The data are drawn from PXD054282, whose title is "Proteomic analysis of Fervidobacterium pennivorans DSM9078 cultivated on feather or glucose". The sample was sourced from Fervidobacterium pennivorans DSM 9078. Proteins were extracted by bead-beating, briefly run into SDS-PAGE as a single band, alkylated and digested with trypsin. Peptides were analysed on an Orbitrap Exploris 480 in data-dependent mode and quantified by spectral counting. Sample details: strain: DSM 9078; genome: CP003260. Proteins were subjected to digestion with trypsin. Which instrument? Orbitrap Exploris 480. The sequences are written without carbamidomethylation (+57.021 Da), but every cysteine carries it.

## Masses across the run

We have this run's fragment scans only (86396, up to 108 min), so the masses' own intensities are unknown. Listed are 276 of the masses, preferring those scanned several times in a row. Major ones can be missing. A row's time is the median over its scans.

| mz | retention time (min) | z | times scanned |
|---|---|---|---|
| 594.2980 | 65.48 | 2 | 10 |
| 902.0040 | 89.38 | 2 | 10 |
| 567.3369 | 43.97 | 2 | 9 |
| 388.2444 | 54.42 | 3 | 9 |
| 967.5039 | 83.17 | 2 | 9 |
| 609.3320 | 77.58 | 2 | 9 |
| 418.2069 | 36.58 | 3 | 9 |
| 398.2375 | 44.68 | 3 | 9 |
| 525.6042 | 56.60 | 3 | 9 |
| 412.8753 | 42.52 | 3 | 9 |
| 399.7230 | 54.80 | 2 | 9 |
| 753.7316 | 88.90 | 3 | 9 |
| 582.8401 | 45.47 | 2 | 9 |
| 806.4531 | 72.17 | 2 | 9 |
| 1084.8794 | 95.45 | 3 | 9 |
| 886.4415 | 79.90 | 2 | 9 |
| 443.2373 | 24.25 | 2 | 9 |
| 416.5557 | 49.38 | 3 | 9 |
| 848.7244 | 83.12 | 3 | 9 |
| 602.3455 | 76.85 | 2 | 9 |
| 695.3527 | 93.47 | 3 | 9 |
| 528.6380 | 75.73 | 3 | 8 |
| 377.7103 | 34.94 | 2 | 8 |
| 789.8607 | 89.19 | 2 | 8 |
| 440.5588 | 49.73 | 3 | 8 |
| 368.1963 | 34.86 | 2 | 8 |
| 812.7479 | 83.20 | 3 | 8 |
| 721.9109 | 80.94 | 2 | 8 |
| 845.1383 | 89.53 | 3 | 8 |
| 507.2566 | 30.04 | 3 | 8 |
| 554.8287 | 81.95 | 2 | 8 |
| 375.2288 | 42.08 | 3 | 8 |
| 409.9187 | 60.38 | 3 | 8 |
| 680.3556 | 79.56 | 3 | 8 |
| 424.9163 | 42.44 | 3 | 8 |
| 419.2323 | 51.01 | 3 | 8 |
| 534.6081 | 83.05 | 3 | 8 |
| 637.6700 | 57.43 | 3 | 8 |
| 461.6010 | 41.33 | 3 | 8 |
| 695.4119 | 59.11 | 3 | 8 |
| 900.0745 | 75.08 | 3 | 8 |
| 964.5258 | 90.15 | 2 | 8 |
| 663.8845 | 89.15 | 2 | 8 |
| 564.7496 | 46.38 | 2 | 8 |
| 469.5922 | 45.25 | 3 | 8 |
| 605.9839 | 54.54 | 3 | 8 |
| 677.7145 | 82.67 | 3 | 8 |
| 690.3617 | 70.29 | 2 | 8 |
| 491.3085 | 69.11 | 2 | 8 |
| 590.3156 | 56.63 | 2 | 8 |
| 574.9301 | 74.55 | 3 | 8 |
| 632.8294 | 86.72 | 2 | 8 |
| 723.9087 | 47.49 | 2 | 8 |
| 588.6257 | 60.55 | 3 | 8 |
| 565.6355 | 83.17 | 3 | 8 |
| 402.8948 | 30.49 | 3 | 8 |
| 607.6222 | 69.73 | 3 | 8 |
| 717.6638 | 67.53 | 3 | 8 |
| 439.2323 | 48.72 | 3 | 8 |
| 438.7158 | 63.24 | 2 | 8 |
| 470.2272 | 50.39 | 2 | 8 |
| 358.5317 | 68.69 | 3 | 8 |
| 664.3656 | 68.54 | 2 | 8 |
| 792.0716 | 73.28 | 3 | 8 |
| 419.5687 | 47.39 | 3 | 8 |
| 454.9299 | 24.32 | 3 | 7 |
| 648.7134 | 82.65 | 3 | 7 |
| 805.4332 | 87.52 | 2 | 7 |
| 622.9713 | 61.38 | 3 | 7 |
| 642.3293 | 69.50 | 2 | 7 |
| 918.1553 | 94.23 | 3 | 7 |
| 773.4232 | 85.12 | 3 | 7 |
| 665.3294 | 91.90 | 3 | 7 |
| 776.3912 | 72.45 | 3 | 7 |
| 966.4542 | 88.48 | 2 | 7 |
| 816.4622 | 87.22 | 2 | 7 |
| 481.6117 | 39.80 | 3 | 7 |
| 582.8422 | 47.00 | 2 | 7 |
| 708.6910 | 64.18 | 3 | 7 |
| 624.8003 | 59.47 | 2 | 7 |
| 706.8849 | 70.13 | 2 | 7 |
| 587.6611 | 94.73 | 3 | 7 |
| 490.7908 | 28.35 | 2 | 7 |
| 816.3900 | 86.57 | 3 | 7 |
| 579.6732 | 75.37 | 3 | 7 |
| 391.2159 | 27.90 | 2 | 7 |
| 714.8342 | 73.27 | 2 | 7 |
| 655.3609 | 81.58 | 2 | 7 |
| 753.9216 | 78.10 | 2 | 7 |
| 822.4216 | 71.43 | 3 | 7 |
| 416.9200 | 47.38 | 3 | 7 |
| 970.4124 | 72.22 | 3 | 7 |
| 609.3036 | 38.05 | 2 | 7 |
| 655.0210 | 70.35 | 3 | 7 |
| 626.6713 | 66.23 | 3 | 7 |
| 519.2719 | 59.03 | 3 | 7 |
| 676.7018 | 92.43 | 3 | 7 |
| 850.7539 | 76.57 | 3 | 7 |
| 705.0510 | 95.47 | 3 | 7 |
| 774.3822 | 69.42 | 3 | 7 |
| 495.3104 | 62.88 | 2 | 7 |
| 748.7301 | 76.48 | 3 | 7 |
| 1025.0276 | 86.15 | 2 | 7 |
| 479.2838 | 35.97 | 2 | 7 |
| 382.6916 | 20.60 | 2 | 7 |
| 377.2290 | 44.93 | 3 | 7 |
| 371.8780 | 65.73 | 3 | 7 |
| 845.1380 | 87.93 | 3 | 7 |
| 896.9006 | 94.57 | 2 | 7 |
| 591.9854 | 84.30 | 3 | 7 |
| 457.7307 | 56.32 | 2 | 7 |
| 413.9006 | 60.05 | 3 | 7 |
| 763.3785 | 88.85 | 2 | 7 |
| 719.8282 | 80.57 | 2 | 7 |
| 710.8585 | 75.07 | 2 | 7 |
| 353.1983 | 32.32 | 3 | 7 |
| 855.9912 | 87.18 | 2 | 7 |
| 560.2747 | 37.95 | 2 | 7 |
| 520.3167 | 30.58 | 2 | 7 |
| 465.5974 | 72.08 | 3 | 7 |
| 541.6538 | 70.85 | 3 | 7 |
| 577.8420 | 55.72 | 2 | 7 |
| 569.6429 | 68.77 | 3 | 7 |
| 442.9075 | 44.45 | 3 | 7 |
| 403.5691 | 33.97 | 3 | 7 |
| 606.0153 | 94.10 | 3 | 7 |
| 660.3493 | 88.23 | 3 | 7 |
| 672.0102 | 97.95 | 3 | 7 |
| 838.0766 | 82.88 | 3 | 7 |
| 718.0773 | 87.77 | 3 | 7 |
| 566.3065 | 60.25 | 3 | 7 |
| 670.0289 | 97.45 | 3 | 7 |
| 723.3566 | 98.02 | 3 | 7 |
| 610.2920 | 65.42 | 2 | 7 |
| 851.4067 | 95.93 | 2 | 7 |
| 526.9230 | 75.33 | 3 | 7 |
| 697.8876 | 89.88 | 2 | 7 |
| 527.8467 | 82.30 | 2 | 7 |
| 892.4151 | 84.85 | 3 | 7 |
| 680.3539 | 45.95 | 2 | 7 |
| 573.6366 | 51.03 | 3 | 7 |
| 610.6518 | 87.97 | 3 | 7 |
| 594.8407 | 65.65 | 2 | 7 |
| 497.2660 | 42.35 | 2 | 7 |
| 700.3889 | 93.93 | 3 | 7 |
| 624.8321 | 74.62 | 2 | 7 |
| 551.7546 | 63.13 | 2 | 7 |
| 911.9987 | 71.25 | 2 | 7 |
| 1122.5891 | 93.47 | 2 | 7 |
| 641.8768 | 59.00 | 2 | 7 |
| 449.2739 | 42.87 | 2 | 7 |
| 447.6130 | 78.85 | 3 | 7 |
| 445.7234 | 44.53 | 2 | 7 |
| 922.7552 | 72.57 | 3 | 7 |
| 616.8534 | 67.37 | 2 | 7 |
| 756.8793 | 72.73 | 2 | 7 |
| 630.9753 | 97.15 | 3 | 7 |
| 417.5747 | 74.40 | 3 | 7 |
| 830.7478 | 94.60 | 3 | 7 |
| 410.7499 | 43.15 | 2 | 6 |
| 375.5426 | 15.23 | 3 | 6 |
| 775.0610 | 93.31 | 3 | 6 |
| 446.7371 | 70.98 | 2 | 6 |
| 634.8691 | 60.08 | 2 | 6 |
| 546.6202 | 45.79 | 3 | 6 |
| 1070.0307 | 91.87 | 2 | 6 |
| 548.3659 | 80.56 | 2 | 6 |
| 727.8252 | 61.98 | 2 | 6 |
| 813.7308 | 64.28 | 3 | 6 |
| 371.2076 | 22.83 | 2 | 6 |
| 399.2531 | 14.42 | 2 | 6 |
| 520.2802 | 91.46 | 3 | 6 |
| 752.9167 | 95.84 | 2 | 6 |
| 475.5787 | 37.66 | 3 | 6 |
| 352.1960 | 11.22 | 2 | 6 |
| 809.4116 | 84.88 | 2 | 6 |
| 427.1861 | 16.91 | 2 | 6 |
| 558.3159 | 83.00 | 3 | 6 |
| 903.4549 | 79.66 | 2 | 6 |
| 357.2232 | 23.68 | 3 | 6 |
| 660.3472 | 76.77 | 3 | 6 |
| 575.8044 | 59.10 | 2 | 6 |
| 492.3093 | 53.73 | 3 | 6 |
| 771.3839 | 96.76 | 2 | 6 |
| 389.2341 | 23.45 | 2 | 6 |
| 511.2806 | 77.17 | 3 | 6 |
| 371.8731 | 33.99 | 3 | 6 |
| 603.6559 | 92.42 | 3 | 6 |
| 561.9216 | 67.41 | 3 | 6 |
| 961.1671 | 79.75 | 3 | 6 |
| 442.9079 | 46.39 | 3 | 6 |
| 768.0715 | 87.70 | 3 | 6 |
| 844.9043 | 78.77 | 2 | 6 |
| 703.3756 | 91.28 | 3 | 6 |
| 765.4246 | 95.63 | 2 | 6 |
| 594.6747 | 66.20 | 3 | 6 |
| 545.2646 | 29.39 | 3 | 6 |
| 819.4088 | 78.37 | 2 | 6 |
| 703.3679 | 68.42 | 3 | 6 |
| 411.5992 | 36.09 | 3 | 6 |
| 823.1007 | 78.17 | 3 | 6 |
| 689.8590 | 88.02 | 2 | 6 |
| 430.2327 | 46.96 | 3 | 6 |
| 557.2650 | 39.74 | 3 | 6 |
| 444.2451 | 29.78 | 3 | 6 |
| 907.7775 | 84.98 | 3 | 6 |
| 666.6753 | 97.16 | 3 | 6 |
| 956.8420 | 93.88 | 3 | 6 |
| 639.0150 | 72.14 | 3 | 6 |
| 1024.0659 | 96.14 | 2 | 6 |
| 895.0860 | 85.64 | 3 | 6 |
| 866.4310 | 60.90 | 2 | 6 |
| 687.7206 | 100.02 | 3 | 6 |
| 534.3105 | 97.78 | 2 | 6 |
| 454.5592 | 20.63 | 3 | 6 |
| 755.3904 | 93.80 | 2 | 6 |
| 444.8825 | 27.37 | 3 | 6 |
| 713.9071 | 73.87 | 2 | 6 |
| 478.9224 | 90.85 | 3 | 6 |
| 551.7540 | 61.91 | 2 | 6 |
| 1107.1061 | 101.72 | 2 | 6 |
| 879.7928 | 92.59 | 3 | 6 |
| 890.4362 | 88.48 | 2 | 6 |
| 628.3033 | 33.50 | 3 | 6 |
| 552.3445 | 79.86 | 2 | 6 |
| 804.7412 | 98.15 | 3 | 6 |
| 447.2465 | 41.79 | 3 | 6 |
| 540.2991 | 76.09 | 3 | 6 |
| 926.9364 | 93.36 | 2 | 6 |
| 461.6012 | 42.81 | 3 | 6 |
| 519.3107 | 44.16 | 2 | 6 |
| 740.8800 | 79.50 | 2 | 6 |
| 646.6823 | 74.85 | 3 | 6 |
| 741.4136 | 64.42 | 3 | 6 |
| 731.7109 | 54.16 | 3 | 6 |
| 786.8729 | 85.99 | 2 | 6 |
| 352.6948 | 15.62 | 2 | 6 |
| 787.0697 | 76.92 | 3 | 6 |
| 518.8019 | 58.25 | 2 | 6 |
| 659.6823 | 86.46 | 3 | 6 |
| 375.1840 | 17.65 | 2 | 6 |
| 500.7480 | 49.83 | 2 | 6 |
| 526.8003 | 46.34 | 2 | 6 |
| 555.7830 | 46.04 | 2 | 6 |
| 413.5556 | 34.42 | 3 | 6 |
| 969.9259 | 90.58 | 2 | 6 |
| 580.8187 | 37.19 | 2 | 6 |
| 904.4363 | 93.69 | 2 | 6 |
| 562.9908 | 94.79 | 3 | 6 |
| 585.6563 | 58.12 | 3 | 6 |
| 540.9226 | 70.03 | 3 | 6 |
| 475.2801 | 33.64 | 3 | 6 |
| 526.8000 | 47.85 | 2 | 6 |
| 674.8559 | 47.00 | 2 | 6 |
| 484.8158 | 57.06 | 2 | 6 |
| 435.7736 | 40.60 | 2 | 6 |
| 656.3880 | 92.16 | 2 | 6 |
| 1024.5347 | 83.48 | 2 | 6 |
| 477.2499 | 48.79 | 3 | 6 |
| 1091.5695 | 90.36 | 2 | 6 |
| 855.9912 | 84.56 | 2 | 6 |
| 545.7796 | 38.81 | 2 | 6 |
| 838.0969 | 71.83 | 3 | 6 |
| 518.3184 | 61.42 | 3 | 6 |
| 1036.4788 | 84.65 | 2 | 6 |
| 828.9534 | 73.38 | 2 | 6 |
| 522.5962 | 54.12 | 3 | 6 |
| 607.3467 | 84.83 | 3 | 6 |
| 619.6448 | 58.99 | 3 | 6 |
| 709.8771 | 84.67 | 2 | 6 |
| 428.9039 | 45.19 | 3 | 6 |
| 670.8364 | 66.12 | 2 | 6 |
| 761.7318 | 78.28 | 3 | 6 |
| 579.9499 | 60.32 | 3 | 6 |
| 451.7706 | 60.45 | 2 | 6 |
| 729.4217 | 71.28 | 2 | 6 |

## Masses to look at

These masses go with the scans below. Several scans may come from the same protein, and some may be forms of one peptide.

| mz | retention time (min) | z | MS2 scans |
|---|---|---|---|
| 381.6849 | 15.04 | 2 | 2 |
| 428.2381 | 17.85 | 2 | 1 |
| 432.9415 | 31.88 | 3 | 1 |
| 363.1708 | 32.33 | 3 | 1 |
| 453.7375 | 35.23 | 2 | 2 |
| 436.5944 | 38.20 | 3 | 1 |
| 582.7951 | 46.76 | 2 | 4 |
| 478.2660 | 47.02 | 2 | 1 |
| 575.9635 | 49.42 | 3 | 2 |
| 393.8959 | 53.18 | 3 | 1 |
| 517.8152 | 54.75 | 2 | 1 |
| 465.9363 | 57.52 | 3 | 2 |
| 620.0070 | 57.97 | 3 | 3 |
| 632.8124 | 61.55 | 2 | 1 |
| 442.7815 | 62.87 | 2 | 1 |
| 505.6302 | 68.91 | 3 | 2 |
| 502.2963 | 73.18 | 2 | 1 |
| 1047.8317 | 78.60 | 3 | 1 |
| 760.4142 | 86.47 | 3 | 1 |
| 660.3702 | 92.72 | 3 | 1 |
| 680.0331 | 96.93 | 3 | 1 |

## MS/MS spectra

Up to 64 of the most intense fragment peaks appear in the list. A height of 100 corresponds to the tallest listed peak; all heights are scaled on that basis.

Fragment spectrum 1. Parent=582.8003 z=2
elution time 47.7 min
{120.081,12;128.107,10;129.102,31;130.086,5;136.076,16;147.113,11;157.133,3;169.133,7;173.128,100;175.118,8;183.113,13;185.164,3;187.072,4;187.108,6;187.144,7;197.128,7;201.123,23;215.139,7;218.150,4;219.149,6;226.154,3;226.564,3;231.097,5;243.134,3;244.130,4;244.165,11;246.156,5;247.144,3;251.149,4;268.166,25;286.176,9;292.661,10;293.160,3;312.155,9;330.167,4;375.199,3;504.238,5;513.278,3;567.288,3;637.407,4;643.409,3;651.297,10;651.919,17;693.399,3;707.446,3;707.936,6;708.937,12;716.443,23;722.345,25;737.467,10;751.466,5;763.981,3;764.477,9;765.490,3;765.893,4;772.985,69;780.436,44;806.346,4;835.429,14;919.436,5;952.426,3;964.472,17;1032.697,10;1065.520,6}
First choice: VTEIAFEEAR 0.99
Protein: ATPase with chaperone activity, ATP-binding subunit (Ferpe_0424, H9UAM1)
Matched peaks:
a2	173.128
y6	722.345
b2	201.123
y8	964.472
y7	835.429
b2-H2O	183.113
immonium F	120.081
b3-H2O	312.155
y1	175.118
y9	1065.520
y2	246.156
b8	919.436
y4	504.238
b3	330.167
y3	375.199

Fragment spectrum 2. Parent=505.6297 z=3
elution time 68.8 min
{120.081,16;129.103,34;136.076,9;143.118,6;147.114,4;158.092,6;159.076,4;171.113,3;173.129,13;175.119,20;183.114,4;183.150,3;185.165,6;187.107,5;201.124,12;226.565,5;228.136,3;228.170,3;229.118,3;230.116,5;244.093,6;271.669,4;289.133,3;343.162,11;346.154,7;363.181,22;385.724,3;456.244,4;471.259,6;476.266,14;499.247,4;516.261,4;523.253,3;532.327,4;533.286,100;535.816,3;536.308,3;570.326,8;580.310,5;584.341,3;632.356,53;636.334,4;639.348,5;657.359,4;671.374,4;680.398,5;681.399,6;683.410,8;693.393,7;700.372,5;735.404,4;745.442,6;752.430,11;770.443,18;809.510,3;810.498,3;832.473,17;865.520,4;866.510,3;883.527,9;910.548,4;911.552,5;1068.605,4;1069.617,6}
First choice: VKNEVISIVGLGMR 0.98
Protein: ATPase with chaperone activity, ATP-binding subunit (Ferpe_0424, H9UAM1)
Matched peaks:
y5	533.286
y6	632.356
y3	363.181
y1	175.119
b7	770.443
y8	832.473
y4	476.266
internal-IS-CO	173.129
internal-IS	201.124
internal-NEV	343.162
b7-H2O	752.430
b8	883.527
b6	683.410
b5	570.326
y3-NH3	346.154
internal-NE	244.093
b4	471.259
y7	745.442
y1-NH3	158.092
internal-GL-CO	143.118
internal-IS-H2O	183.114
y5-NH3	516.261
b8-H2O	865.520
internal-NEVI	456.244
b2	228.170
internal-EV	229.118
internal-GLG	228.136
y2-NH3	289.133
internal-GL	171.113
b7(2+)	385.724

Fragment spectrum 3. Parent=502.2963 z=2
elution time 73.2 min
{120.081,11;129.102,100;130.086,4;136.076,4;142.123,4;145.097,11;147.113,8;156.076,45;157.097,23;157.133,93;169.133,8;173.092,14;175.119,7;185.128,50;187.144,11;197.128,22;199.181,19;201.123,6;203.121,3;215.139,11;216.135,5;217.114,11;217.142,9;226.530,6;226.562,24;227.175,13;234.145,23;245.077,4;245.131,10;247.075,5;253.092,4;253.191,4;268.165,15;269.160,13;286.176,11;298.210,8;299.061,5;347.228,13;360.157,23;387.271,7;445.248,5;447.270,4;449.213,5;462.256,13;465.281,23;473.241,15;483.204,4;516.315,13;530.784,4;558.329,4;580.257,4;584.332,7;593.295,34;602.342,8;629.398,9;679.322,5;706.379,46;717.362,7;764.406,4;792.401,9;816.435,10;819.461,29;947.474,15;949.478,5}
First choice: ALILMDISK 0.99
Protein: Phosphate uptake regulator (Ferpe_0397, H9UAJ4)
Matched peaks:
y1-H2O	129.102
a2	157.133
b2	185.128
y6	706.379
y5	593.295
y7	819.461
y2	234.145
internal-LMD	360.157
internal-ILMD	473.241
y4	462.256
y3	347.228
y1	147.113
b3	298.210
y2-H2O	216.135
y1-NH3	130.086

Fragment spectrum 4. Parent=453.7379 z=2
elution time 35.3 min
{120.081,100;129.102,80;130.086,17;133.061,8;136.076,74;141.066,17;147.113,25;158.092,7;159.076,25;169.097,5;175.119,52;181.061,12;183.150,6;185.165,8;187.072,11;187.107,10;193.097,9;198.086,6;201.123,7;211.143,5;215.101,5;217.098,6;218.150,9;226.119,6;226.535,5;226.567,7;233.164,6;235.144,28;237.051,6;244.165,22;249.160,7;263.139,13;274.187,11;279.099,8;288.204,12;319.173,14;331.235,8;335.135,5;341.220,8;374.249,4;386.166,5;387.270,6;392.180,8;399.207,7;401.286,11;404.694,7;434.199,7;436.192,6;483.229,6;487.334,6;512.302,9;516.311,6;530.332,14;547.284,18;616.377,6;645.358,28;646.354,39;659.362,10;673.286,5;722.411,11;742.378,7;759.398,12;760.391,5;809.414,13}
First choice: FNEEIVR 0.99
Protein: Phosphate uptake regulator (Ferpe_0397, H9UAJ4)
Matched peaks:
immonium F	120.081
y1	175.119
y5	645.358
y6	759.398
y2	274.187
y6-NH3	742.378
y1-NH3	158.092
y4	516.311
y3	387.270

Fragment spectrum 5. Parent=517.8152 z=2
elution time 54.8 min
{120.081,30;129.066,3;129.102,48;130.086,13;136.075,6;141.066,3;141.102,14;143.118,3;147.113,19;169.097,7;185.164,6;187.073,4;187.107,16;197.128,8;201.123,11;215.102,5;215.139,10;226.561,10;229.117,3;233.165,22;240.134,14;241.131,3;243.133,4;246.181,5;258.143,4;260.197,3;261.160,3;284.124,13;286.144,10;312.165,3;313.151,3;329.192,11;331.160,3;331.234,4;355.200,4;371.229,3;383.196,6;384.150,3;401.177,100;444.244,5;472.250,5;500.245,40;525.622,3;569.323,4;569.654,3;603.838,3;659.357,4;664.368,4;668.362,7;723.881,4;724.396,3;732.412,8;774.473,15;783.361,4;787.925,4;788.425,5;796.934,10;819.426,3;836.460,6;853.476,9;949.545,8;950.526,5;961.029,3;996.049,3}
First choice: FISGSVIIAK 0.30 or none of these 0.70
Protein: Phosphate uptake regulator (Ferpe_0397, H9UAJ4), if the peptide is right
Matched peaks:
y1-H2O	129.102
immonium F	120.081
a2	233.165
y1	147.113
y8	774.473
y1-NH3	130.086
y2-NH3	201.123
y3	331.234
b2	261.160

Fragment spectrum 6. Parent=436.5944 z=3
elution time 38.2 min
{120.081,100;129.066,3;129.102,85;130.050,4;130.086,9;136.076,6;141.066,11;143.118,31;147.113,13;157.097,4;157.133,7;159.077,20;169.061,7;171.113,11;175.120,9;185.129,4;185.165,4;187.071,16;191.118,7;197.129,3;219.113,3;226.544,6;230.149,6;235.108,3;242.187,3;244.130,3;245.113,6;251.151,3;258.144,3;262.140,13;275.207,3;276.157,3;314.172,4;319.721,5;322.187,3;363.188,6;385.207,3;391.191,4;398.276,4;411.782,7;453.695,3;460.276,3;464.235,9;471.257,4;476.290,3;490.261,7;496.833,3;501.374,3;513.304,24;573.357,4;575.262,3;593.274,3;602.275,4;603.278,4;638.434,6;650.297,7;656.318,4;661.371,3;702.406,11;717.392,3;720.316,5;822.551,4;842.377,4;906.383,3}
First choice: EGEGIAIHILKK 0.99
Protein: ATPase with chaperone activity, ATP-binding subunit (Ferpe_0424, H9UAM1)
Matched peaks:
y1-H2O	129.102
a2	159.077
b2	187.071
y1	147.113
y1-NH3	130.086
b2-H2O	169.061
y7(2+)	411.782
y5	638.434
y5(2+)	319.721
y7	822.551
y9(2+)	496.833
y2	275.207
y4	501.374

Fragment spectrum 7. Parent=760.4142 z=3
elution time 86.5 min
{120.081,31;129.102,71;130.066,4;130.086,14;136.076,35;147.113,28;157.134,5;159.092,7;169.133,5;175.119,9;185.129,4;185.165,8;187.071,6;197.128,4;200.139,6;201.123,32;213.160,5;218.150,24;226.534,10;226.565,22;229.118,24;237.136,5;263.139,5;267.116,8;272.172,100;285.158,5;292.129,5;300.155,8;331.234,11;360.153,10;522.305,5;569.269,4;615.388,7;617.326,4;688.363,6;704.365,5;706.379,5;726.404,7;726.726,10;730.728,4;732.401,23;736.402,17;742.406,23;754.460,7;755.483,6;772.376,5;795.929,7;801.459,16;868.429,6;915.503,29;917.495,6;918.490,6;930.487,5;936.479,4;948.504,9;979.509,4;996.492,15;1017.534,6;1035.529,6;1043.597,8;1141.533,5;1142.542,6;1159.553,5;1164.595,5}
First choice: no reliable match

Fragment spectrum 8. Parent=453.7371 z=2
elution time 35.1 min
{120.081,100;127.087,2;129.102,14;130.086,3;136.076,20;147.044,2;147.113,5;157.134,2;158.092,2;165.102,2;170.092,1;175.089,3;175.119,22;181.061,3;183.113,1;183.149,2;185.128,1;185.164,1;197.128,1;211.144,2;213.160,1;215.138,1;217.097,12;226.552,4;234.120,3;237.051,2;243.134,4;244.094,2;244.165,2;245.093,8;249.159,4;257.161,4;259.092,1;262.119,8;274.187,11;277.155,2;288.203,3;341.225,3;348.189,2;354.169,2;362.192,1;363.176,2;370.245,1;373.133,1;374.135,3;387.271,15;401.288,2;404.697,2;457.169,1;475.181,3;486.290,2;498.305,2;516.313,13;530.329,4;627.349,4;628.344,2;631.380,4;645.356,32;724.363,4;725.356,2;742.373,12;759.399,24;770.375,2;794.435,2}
Same precursor as scan 4 and at about the same time. Shared peaks include that scan's y1, y2, y3, y4, y5 and y6.
First choice: FNEEIVR 0.99
Protein: Phosphate uptake regulator (Ferpe_0397, H9UAJ4)
Matched peaks:
immonium F	120.081
y5	645.356
y6	759.399
y1	175.119
y3	387.271
y4	516.313
y6-NH3	742.373
y2	274.187
b2	262.119
b2-NH3	245.093
internal-EI	243.134
y2-NH3	257.161
y5-H2O	627.349
b3-NH3	374.135
a2	234.120
y1-NH3	158.092
y4-H2O	498.305
internal-NE	244.094
internal-NEE	373.133
internal-IV-CO	185.164
internal-EI-CO	215.138
internal-EE	259.092
y3-NH3	370.245
internal-IV	213.160

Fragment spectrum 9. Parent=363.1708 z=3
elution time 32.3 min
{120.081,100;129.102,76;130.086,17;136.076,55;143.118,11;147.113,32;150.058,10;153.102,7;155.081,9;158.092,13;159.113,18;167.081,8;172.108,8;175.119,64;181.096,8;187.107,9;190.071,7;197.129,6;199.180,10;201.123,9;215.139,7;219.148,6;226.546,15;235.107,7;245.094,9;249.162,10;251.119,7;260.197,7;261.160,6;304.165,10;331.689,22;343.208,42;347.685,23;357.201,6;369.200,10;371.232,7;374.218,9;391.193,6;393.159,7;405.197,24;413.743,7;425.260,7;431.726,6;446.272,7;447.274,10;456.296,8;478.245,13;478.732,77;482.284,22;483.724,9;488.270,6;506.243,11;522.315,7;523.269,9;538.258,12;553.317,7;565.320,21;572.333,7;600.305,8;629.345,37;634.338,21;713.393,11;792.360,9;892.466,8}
First choice: MFDRFSER 0.99
Protein: ATPase with chaperone activity, ATP-binding subunit (Ferpe_0424, H9UAM1)
Matched peaks:
immonium F	120.081
y7(2+)	478.732
y1	175.119
y6(2+)	405.197
y5(2+)	347.685
y1-NH3	158.092
y4	538.258
y2	304.165
y6-NH3	792.360
a2	251.119
y3	391.193

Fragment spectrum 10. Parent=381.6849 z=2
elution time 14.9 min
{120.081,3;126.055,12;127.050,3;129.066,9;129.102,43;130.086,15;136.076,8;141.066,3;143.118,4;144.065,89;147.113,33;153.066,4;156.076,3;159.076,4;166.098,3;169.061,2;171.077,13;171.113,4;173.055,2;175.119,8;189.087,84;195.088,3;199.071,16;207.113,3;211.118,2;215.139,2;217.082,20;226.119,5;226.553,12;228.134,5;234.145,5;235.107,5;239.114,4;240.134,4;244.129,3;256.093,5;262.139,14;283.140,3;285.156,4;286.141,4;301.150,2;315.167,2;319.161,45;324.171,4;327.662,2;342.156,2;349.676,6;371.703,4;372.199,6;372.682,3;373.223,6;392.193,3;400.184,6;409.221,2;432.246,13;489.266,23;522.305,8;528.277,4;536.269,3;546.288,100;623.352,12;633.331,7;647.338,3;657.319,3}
First choice: none found

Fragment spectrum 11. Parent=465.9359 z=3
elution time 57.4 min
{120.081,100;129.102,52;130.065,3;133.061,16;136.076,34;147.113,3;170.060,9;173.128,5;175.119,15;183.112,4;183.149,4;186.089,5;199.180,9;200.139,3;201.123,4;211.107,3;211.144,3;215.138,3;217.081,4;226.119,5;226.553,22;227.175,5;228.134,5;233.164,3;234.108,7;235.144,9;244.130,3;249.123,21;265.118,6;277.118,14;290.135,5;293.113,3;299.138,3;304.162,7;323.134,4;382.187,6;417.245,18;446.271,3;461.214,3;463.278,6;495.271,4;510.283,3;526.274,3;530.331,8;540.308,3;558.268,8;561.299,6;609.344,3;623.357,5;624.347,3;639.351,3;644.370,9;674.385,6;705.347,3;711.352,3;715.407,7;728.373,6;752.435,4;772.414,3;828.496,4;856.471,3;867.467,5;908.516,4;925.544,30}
First choice: LNDKPLANILER 0.99
Protein: ATPase with chaperone activity, ATP-binding subunit (Ferpe_0424, H9UAM1)
Matched peaks:
y8	925.544
y3	417.245
y1	175.119
y5	644.370
y4	530.331
y2	304.162
y6	715.407
y8(2+)	463.278
b2	228.134
y8-NH3	908.516
b7	752.435
y7	828.496
a2	200.139
b2-NH3	211.107

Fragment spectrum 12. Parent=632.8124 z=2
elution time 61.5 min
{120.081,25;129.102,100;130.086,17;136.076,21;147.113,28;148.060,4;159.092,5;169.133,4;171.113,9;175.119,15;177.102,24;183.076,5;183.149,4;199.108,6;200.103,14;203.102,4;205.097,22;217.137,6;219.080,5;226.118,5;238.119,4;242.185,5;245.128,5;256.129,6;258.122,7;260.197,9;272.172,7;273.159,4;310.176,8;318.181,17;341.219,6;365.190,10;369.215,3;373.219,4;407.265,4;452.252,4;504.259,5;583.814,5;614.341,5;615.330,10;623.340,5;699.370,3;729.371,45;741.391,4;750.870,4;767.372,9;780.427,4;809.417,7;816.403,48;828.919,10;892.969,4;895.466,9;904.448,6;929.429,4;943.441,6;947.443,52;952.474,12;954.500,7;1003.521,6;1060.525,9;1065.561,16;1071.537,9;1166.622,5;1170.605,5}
First choice: GFIMSPQMTPR 0.99
Protein: ATPase with chaperone activity, ATP-binding subunit (Ferpe_0424, H9UAM1)
Matched peaks:
y8	947.443
y7	816.403
y6	729.371
immonium F	120.081
a2	177.102
b2	205.097
b3	318.181
y1	175.119
y6(2+)	365.190
y9	1060.525
y2	272.172
y4	504.259
y3	373.219
y8-H2O	929.429
Likely interfering peptide: IKGVGCLVKEDYEFLK (3+), giving y1 147.113, b2 242.185, y2 260.197, y3 407.265, b6 615.330, y5 699.370, y7 943.441, y8 1071.537, y9 1170.605

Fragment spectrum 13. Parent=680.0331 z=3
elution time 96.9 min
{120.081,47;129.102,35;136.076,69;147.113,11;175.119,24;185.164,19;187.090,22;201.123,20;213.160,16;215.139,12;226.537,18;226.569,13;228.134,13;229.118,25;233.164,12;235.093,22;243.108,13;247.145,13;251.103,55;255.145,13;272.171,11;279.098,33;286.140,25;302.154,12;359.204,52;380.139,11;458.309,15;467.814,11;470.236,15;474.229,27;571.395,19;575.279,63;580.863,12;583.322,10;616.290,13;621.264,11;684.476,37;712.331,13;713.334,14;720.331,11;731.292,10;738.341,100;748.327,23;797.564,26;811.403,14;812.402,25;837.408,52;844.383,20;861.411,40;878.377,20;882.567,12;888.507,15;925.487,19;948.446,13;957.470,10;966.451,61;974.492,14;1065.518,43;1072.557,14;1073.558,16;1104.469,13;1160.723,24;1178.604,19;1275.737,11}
First choice: MMGSDKIDPEHLLLGILR 0.99
Protein: ATPase with chaperone activity, ATP-binding subunit (Ferpe_0424, H9UAM1)
Matched peaks:
y6	684.476
y7	797.564
y1	175.119
y10	1160.723
a2	235.093
b8	878.377
y5	571.395
y4	458.309
y16(2+)	888.507
b10	1104.469
y10(2+)	580.863
y11	1275.737
y8(2+)	467.814
b11(2+)	621.264

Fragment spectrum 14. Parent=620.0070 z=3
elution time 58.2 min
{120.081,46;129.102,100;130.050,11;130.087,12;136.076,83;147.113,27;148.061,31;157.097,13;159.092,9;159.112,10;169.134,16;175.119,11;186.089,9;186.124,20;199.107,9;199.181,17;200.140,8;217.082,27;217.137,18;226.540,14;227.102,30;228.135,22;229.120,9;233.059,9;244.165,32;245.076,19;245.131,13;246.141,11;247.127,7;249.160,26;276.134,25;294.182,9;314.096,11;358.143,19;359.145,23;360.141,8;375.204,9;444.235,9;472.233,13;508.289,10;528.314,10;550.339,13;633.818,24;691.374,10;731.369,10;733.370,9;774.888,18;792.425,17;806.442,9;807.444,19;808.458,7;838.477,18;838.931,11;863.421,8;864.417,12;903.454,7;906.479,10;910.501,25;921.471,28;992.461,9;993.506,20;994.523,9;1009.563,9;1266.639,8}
First choice: unknown

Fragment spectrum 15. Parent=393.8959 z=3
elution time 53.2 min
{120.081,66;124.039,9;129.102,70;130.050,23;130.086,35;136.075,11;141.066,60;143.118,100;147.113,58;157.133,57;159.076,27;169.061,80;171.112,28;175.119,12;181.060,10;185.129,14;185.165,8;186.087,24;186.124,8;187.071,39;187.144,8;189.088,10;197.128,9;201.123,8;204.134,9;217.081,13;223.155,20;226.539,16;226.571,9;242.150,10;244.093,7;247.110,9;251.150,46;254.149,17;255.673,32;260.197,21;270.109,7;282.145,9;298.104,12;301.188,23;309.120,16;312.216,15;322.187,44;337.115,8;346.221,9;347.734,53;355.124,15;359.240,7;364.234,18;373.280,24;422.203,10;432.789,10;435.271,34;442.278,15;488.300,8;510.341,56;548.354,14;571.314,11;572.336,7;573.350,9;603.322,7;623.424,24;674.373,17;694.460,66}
Against scan 6, the neutral mass is about 128.10 Da lighter. Shared peaks include scan 6's b2 and y1. Shifted by that mass, divided by the ion's charge: that scan's y4 to 373.280 (y3 here), y5 to 510.341 (y4 here), y5(2+) to 255.673 (y4(2+) here), y7 to 694.460 (y6 here), y7(2+) to 347.734 (y6(2+) here).
First choice: EGEGIAIHILK 0.99
Protein: ATPase with chaperone activity, ATP-binding subunit (Ferpe_0424, H9UAM1)
Matched peaks:
b2-H2O	169.061
y1-H2O	129.102
y6	694.460
y1	147.113
y4	510.341
y6(2+)	347.734
internal-AIH	322.187
b2	187.071
y1-NH3	130.086
internal-IAIH	435.271
y4(2+)	255.673
a2	159.076
y3	373.280
y5	623.424
y2	260.197
internal-IHI	364.234
y5(2+)	312.216
b4-H2O	355.124
b3-H2O	298.104
internal-GIA	242.150
y8(2+)	432.789
y9-H2O(2+)	488.300
y3(2+)	187.144
internal-GEG	244.093

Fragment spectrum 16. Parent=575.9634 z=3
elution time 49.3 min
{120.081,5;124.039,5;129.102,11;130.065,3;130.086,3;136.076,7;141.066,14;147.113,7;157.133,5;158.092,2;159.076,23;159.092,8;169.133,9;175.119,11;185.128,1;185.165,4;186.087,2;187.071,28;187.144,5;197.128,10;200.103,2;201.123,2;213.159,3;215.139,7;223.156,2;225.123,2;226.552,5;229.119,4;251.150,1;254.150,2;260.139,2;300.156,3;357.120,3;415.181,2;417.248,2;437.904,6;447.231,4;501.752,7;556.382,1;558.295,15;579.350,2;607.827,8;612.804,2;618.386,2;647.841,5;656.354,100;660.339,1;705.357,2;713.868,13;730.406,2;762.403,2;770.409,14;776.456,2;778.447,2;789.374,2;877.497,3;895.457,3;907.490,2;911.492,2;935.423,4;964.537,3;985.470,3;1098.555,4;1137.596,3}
First choice: GELDPVIGRENEIER 0.99
Protein: ATPase with chaperone activity, ATP-binding subunit (Ferpe_0424, H9UAM1)
Matched peaks:
y11(2+)	656.354
b2	187.071
a2	159.076
y9(2+)	558.295
y13(2+)	770.409
y12(2+)	713.868
y1	175.119
internal-PV	197.128
internal-PV-CO	169.133
y10(2+)	607.827
y8(2+)	501.752
y11-NH3(2+)	647.841
internal-LD	229.119
y9-NH3	1098.555
internal-VI-CO	185.165
y8-NH3	985.470
internal-VI	213.159
b3	300.156
y3	417.248
internal-LD-CO	201.123
b4	415.181
y6	789.374
y12-NH3(2+)	705.357
y1-NH3	158.092

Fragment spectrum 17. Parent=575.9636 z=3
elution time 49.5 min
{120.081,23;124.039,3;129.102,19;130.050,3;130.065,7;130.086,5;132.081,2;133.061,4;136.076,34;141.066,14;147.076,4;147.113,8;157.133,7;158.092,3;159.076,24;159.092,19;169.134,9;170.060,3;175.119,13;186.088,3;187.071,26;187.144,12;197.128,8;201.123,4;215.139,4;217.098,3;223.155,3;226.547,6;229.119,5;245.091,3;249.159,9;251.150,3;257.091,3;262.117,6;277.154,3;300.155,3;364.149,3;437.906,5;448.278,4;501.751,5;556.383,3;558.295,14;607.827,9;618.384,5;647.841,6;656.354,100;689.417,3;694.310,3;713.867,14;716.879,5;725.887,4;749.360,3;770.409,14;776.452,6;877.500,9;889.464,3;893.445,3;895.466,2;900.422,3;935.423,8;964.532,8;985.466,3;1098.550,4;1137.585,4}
Same precursor as scan 16 and at about the same time. The peaks in common include that scan's b3, y1, y8(2+), y9(2+), y10(2+), y11(2+), y12(2+) and y13(2+).
First choice: GELDPVIGRENEIER 0.99
Protein: ATPase with chaperone activity, ATP-binding subunit (Ferpe_0424, H9UAM1)
Matched peaks:
y11(2+)	656.354
b2	187.071
a2	159.076
y13(2+)	770.409
y12(2+)	713.867
y9(2+)	558.295
y1	175.119
internal-PV-CO	169.134
y10(2+)	607.827
internal-PV	197.128
y11-NH3(2+)	647.841
internal-LD	229.119
y8(2+)	501.751
internal-LD-CO	201.123
y9-NH3	1098.550
b3	300.155
y8-NH3	985.466
y1-NH3	158.092

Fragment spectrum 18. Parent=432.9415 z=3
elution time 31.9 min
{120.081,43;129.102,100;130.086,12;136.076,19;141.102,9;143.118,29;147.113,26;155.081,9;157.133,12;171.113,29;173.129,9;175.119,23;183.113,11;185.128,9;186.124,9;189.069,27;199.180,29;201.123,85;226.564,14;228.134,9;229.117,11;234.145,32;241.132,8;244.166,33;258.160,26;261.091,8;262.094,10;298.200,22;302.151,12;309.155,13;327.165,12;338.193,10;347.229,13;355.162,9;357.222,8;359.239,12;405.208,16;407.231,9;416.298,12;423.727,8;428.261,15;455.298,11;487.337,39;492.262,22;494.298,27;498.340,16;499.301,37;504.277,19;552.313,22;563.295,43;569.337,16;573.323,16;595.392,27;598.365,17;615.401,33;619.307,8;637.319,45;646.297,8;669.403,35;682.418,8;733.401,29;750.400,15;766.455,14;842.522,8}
First choice: KLNVNIQALRK 0.99
Protein: ATPase with chaperone activity, ATP-binding subunit (Ferpe_0424, H9UAM1)
Matched peaks:
y1-H2O	129.102
y4	487.337
y5	615.401
y1	147.113
b5-NH3	552.313
y5-NH3	598.365
b5	569.337
y3	416.298
y1-NH3	130.086
b4	455.298
y7	842.522
b6	682.418
Likely interfering peptide: MGIAAVM[Oxidation]R (2+), giving y1 175.119, b2 189.069, b3 302.151, y4 492.262, y5 563.295, y7 733.401

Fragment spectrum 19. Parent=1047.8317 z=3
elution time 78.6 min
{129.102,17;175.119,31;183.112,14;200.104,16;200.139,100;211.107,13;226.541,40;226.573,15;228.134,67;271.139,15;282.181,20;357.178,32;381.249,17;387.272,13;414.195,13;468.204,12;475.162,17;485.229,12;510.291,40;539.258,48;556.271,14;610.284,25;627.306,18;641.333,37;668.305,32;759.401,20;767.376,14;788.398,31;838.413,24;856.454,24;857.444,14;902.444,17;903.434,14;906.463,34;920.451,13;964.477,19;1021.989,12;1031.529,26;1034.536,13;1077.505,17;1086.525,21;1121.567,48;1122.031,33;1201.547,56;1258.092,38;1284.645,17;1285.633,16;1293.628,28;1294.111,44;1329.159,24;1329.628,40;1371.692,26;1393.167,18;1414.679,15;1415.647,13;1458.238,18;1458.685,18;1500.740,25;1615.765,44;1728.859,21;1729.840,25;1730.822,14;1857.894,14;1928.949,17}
Compared with scan 4, this peptide measures about 2235.01 Da heavier. The peaks in common include that scan's y1, y3 and y6.
First choice: NLEGAAAICAQDAQIDESYSKFNEEIVR 0.99
Protein: Phosphate uptake regulator (Ferpe_0397, H9UAJ4)
Matched peaks:
a2	200.139
b2	228.134
y20(2+)	1201.547
y13	1615.765
y21(2+)	1258.092
y7	906.463
b3	357.178
y1	175.119
y22(2+)	1293.628
y11	1371.692
b7-NH3	610.284
y12	1500.740
y14	1728.859
y6	759.401
y16(2+)	964.477
y25(2+)	1393.167
b7	627.306
y18-NH3(2+)	1077.505
y10	1284.645
internal-CAQD	475.162
internal-AQ	200.104
internal-GAAA	271.139
b6	556.271
y15-NH3(2+)	920.451
b4	414.195
y3	387.272
b2-NH3	211.107
b5-NH3	468.204
y17(2+)	1021.989
b5	485.229

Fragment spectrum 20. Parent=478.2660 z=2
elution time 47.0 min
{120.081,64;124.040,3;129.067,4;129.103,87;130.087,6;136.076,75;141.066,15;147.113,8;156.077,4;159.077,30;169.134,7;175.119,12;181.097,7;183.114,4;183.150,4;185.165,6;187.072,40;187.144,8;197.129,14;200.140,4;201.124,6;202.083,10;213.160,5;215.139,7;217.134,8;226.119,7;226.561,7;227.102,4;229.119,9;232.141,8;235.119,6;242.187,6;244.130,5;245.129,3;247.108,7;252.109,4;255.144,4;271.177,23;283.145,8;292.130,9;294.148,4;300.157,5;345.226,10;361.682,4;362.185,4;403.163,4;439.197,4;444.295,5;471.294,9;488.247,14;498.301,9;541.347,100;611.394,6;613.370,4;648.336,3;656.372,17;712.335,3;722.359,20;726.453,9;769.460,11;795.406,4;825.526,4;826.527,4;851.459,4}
Compared with scan 16, the neutral mass is about 770.35 Da lighter. Shared peaks include that scan's b2, b3 and y1. Shifted by that mass, divided by the ion's charge: that scan's y11(2+) to 271.177 (y5(2+) here).
First choice: GELDPVIGR 0.99
Protein: ATPase with chaperone activity, ATP-binding subunit (Ferpe_0424, H9UAM1)
Matched peaks:
y5	541.347
b2	187.072
a2	159.077
y5(2+)	271.177
y6	656.372
y1	175.119
y7	769.460
y3	345.226
y2	232.141
y4	444.295
b3	300.157

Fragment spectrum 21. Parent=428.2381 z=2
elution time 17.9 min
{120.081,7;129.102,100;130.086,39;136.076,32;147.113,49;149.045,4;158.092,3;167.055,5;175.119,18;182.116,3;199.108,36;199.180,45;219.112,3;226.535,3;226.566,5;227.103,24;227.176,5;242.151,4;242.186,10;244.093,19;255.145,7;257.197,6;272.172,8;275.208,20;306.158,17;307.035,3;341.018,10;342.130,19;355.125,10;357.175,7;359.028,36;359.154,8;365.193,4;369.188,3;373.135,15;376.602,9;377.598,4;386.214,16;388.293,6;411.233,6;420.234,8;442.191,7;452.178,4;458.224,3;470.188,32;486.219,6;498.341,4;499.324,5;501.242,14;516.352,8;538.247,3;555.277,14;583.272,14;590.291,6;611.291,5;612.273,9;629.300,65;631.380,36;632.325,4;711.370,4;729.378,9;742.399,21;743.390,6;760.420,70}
First choice: LIQDNPR 0.98
Protein: Phosphate uptake regulator (Ferpe_0397, H9UAJ4)
Matched peaks:
y5	629.300
a2	199.180
y1	175.119
y3	386.214
y4	501.242
y5-NH3	612.273
y2	272.172
internal-IQD	357.175
y2-NH3	255.145
y5-H2O	611.291
b2	227.176
y1-NH3	158.092
y3-NH3	369.188

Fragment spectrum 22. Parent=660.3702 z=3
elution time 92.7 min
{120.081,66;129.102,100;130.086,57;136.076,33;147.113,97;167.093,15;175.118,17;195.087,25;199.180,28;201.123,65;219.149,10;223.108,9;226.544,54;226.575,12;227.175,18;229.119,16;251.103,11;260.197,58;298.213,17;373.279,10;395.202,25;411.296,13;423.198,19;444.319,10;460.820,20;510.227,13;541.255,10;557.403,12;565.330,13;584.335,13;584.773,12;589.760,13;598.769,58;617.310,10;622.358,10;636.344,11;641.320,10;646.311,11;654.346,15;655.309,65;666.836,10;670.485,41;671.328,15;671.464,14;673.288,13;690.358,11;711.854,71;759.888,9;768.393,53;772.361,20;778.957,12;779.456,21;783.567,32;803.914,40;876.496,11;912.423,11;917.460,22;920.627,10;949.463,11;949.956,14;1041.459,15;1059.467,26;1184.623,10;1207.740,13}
First choice: DLGHSYVGTEHLLLAILK 0.99
Protein: ATPase with chaperone activity, ATP-binding subunit (Ferpe_0424, H9UAM1)
Matched peaks:
y1-H2O	129.102
y1	147.113
b13(2+)	711.854
b12(2+)	655.309
a2	201.123
b11(2+)	598.769
y2	260.197
y1-NH3	130.086
b14(2+)	768.393
y6	670.485
b15(2+)	803.914
immonium Y	136.076
y7	783.567
internal-LL-CO	199.180
b10	1059.467
internal-GH	195.087
a4	395.202
y14(2+) 13C	779.456
y8(2+)	460.820
b7	772.361
b4	423.198
internal-LL	227.175
internal-LLA	298.213
b2	229.119
internal-GH-CO	167.093
b10-H2O	1041.459
y16(3+)	584.335
internal-LLLA	411.296
y11	1207.740
b11-H2O(2+)	589.760
b5	510.227
b6	673.288
y5	557.403
y14(2+)	778.957
internal-SY	251.103
b12-H2O(2+)	646.311
b9-H2O	912.423
y8	920.627
y4	444.319
y3	373.279
internal-SY-CO	223.108

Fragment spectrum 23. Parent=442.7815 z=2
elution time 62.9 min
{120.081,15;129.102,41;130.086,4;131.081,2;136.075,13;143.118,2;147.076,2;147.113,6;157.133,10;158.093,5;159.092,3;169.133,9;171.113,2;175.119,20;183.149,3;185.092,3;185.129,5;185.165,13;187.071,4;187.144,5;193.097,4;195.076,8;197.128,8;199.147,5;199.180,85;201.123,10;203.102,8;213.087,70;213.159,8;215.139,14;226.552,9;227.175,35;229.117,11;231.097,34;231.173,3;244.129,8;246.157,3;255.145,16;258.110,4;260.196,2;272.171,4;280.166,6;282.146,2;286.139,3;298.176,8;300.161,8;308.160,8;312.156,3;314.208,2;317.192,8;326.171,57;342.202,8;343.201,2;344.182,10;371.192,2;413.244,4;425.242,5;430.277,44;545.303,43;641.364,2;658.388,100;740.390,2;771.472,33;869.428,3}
First choice: ILLDIAAR 0.99
Protein: Phosphate uptake regulator (Ferpe_0397, H9UAJ4)
Matched peaks:
y6	658.388
a2	199.180
y4	430.277
y5	545.303
b2	227.175
y7	771.472
y1	175.119
internal-LD	229.117
internal-LD-CO	201.123
internal-IA-CO	157.133
y3	317.192
internal-LLD	342.202
y1-NH3	158.093
internal-IA	185.129
y2	246.157
internal-DIAA	371.192
y6-NH3	641.364

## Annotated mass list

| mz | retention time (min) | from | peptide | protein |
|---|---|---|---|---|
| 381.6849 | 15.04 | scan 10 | no label | - |
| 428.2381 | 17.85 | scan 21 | LIQDNPR | Phosphate uptake regulator (H9UAJ4) |
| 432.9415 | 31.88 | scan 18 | KLNVNIQALRK | ATPase with chaperone activity, ATP-binding subunit (H9UAM1) |
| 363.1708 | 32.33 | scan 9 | MFDRFSER | ATPase with chaperone activity, ATP-binding subunit (H9UAM1) |
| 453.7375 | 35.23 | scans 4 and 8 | FNEEIVR | Phosphate uptake regulator (H9UAJ4) |
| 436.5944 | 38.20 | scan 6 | EGEGIAIHILKK | ATPase with chaperone activity, ATP-binding subunit (H9UAM1) |
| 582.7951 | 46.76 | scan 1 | VTEIAFEEAR | ATPase with chaperone activity, ATP-binding subunit (H9UAM1) |
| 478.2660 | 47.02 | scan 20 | GELDPVIGR | ATPase with chaperone activity, ATP-binding subunit (H9UAM1) |
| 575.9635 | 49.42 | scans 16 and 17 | GELDPVIGRENEIER | ATPase with chaperone activity, ATP-binding subunit (H9UAM1) |
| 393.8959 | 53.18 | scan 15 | EGEGIAIHILK | ATPase with chaperone activity, ATP-binding subunit (H9UAM1) |
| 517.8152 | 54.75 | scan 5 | FISGSVIIAK (only a guess) | Phosphate uptake regulator (H9UAJ4), if the peptide is right |
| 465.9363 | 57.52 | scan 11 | LNDKPLANILER | ATPase with chaperone activity, ATP-binding subunit (H9UAM1) |
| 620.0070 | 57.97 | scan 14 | no label | - |
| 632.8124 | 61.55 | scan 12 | GFIMSPQMTPR | ATPase with chaperone activity, ATP-binding subunit (H9UAM1) |
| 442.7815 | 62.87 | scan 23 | ILLDIAAR | Phosphate uptake regulator (H9UAJ4) |
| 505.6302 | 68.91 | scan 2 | VKNEVISIVGLGMR | ATPase with chaperone activity, ATP-binding subunit (H9UAM1) |
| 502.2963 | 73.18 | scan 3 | ALILMDISK | Phosphate uptake regulator (H9UAJ4) |
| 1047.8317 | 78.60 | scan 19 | NLEGAAAICAQDAQIDESYSKFNEEIVR | Phosphate uptake regulator (H9UAJ4) |
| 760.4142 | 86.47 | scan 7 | no label | - |
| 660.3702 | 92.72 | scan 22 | DLGHSYVGTEHLLLAILK | ATPase with chaperone activity, ATP-binding subunit (H9UAM1) |
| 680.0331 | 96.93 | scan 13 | MMGSDKIDPEHLLLGILR | ATPase with chaperone activity, ATP-binding subunit (H9UAM1) |

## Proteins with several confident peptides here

- Scans 1, 2, 6, 9, 11, 12, 13, 15, 16, 17, 18, 20 and 22: 12 peptides of ATPase with chaperone activity, ATP-binding subunit (Ferpe_0424, H9UAM1). These scans cover residues 1-8, 22-51, 59-83, 87-136 and 184-198 of its 828 residues.
- Scans 3, 4, 8, 19, 21 and 23: 5 peptides of Phosphate uptake regulator (Ferpe_0397, H9UAJ4). These scans cover residues 92-99, 144-178 and 183-191 of its 238 residues. Scan 5 may belong here too.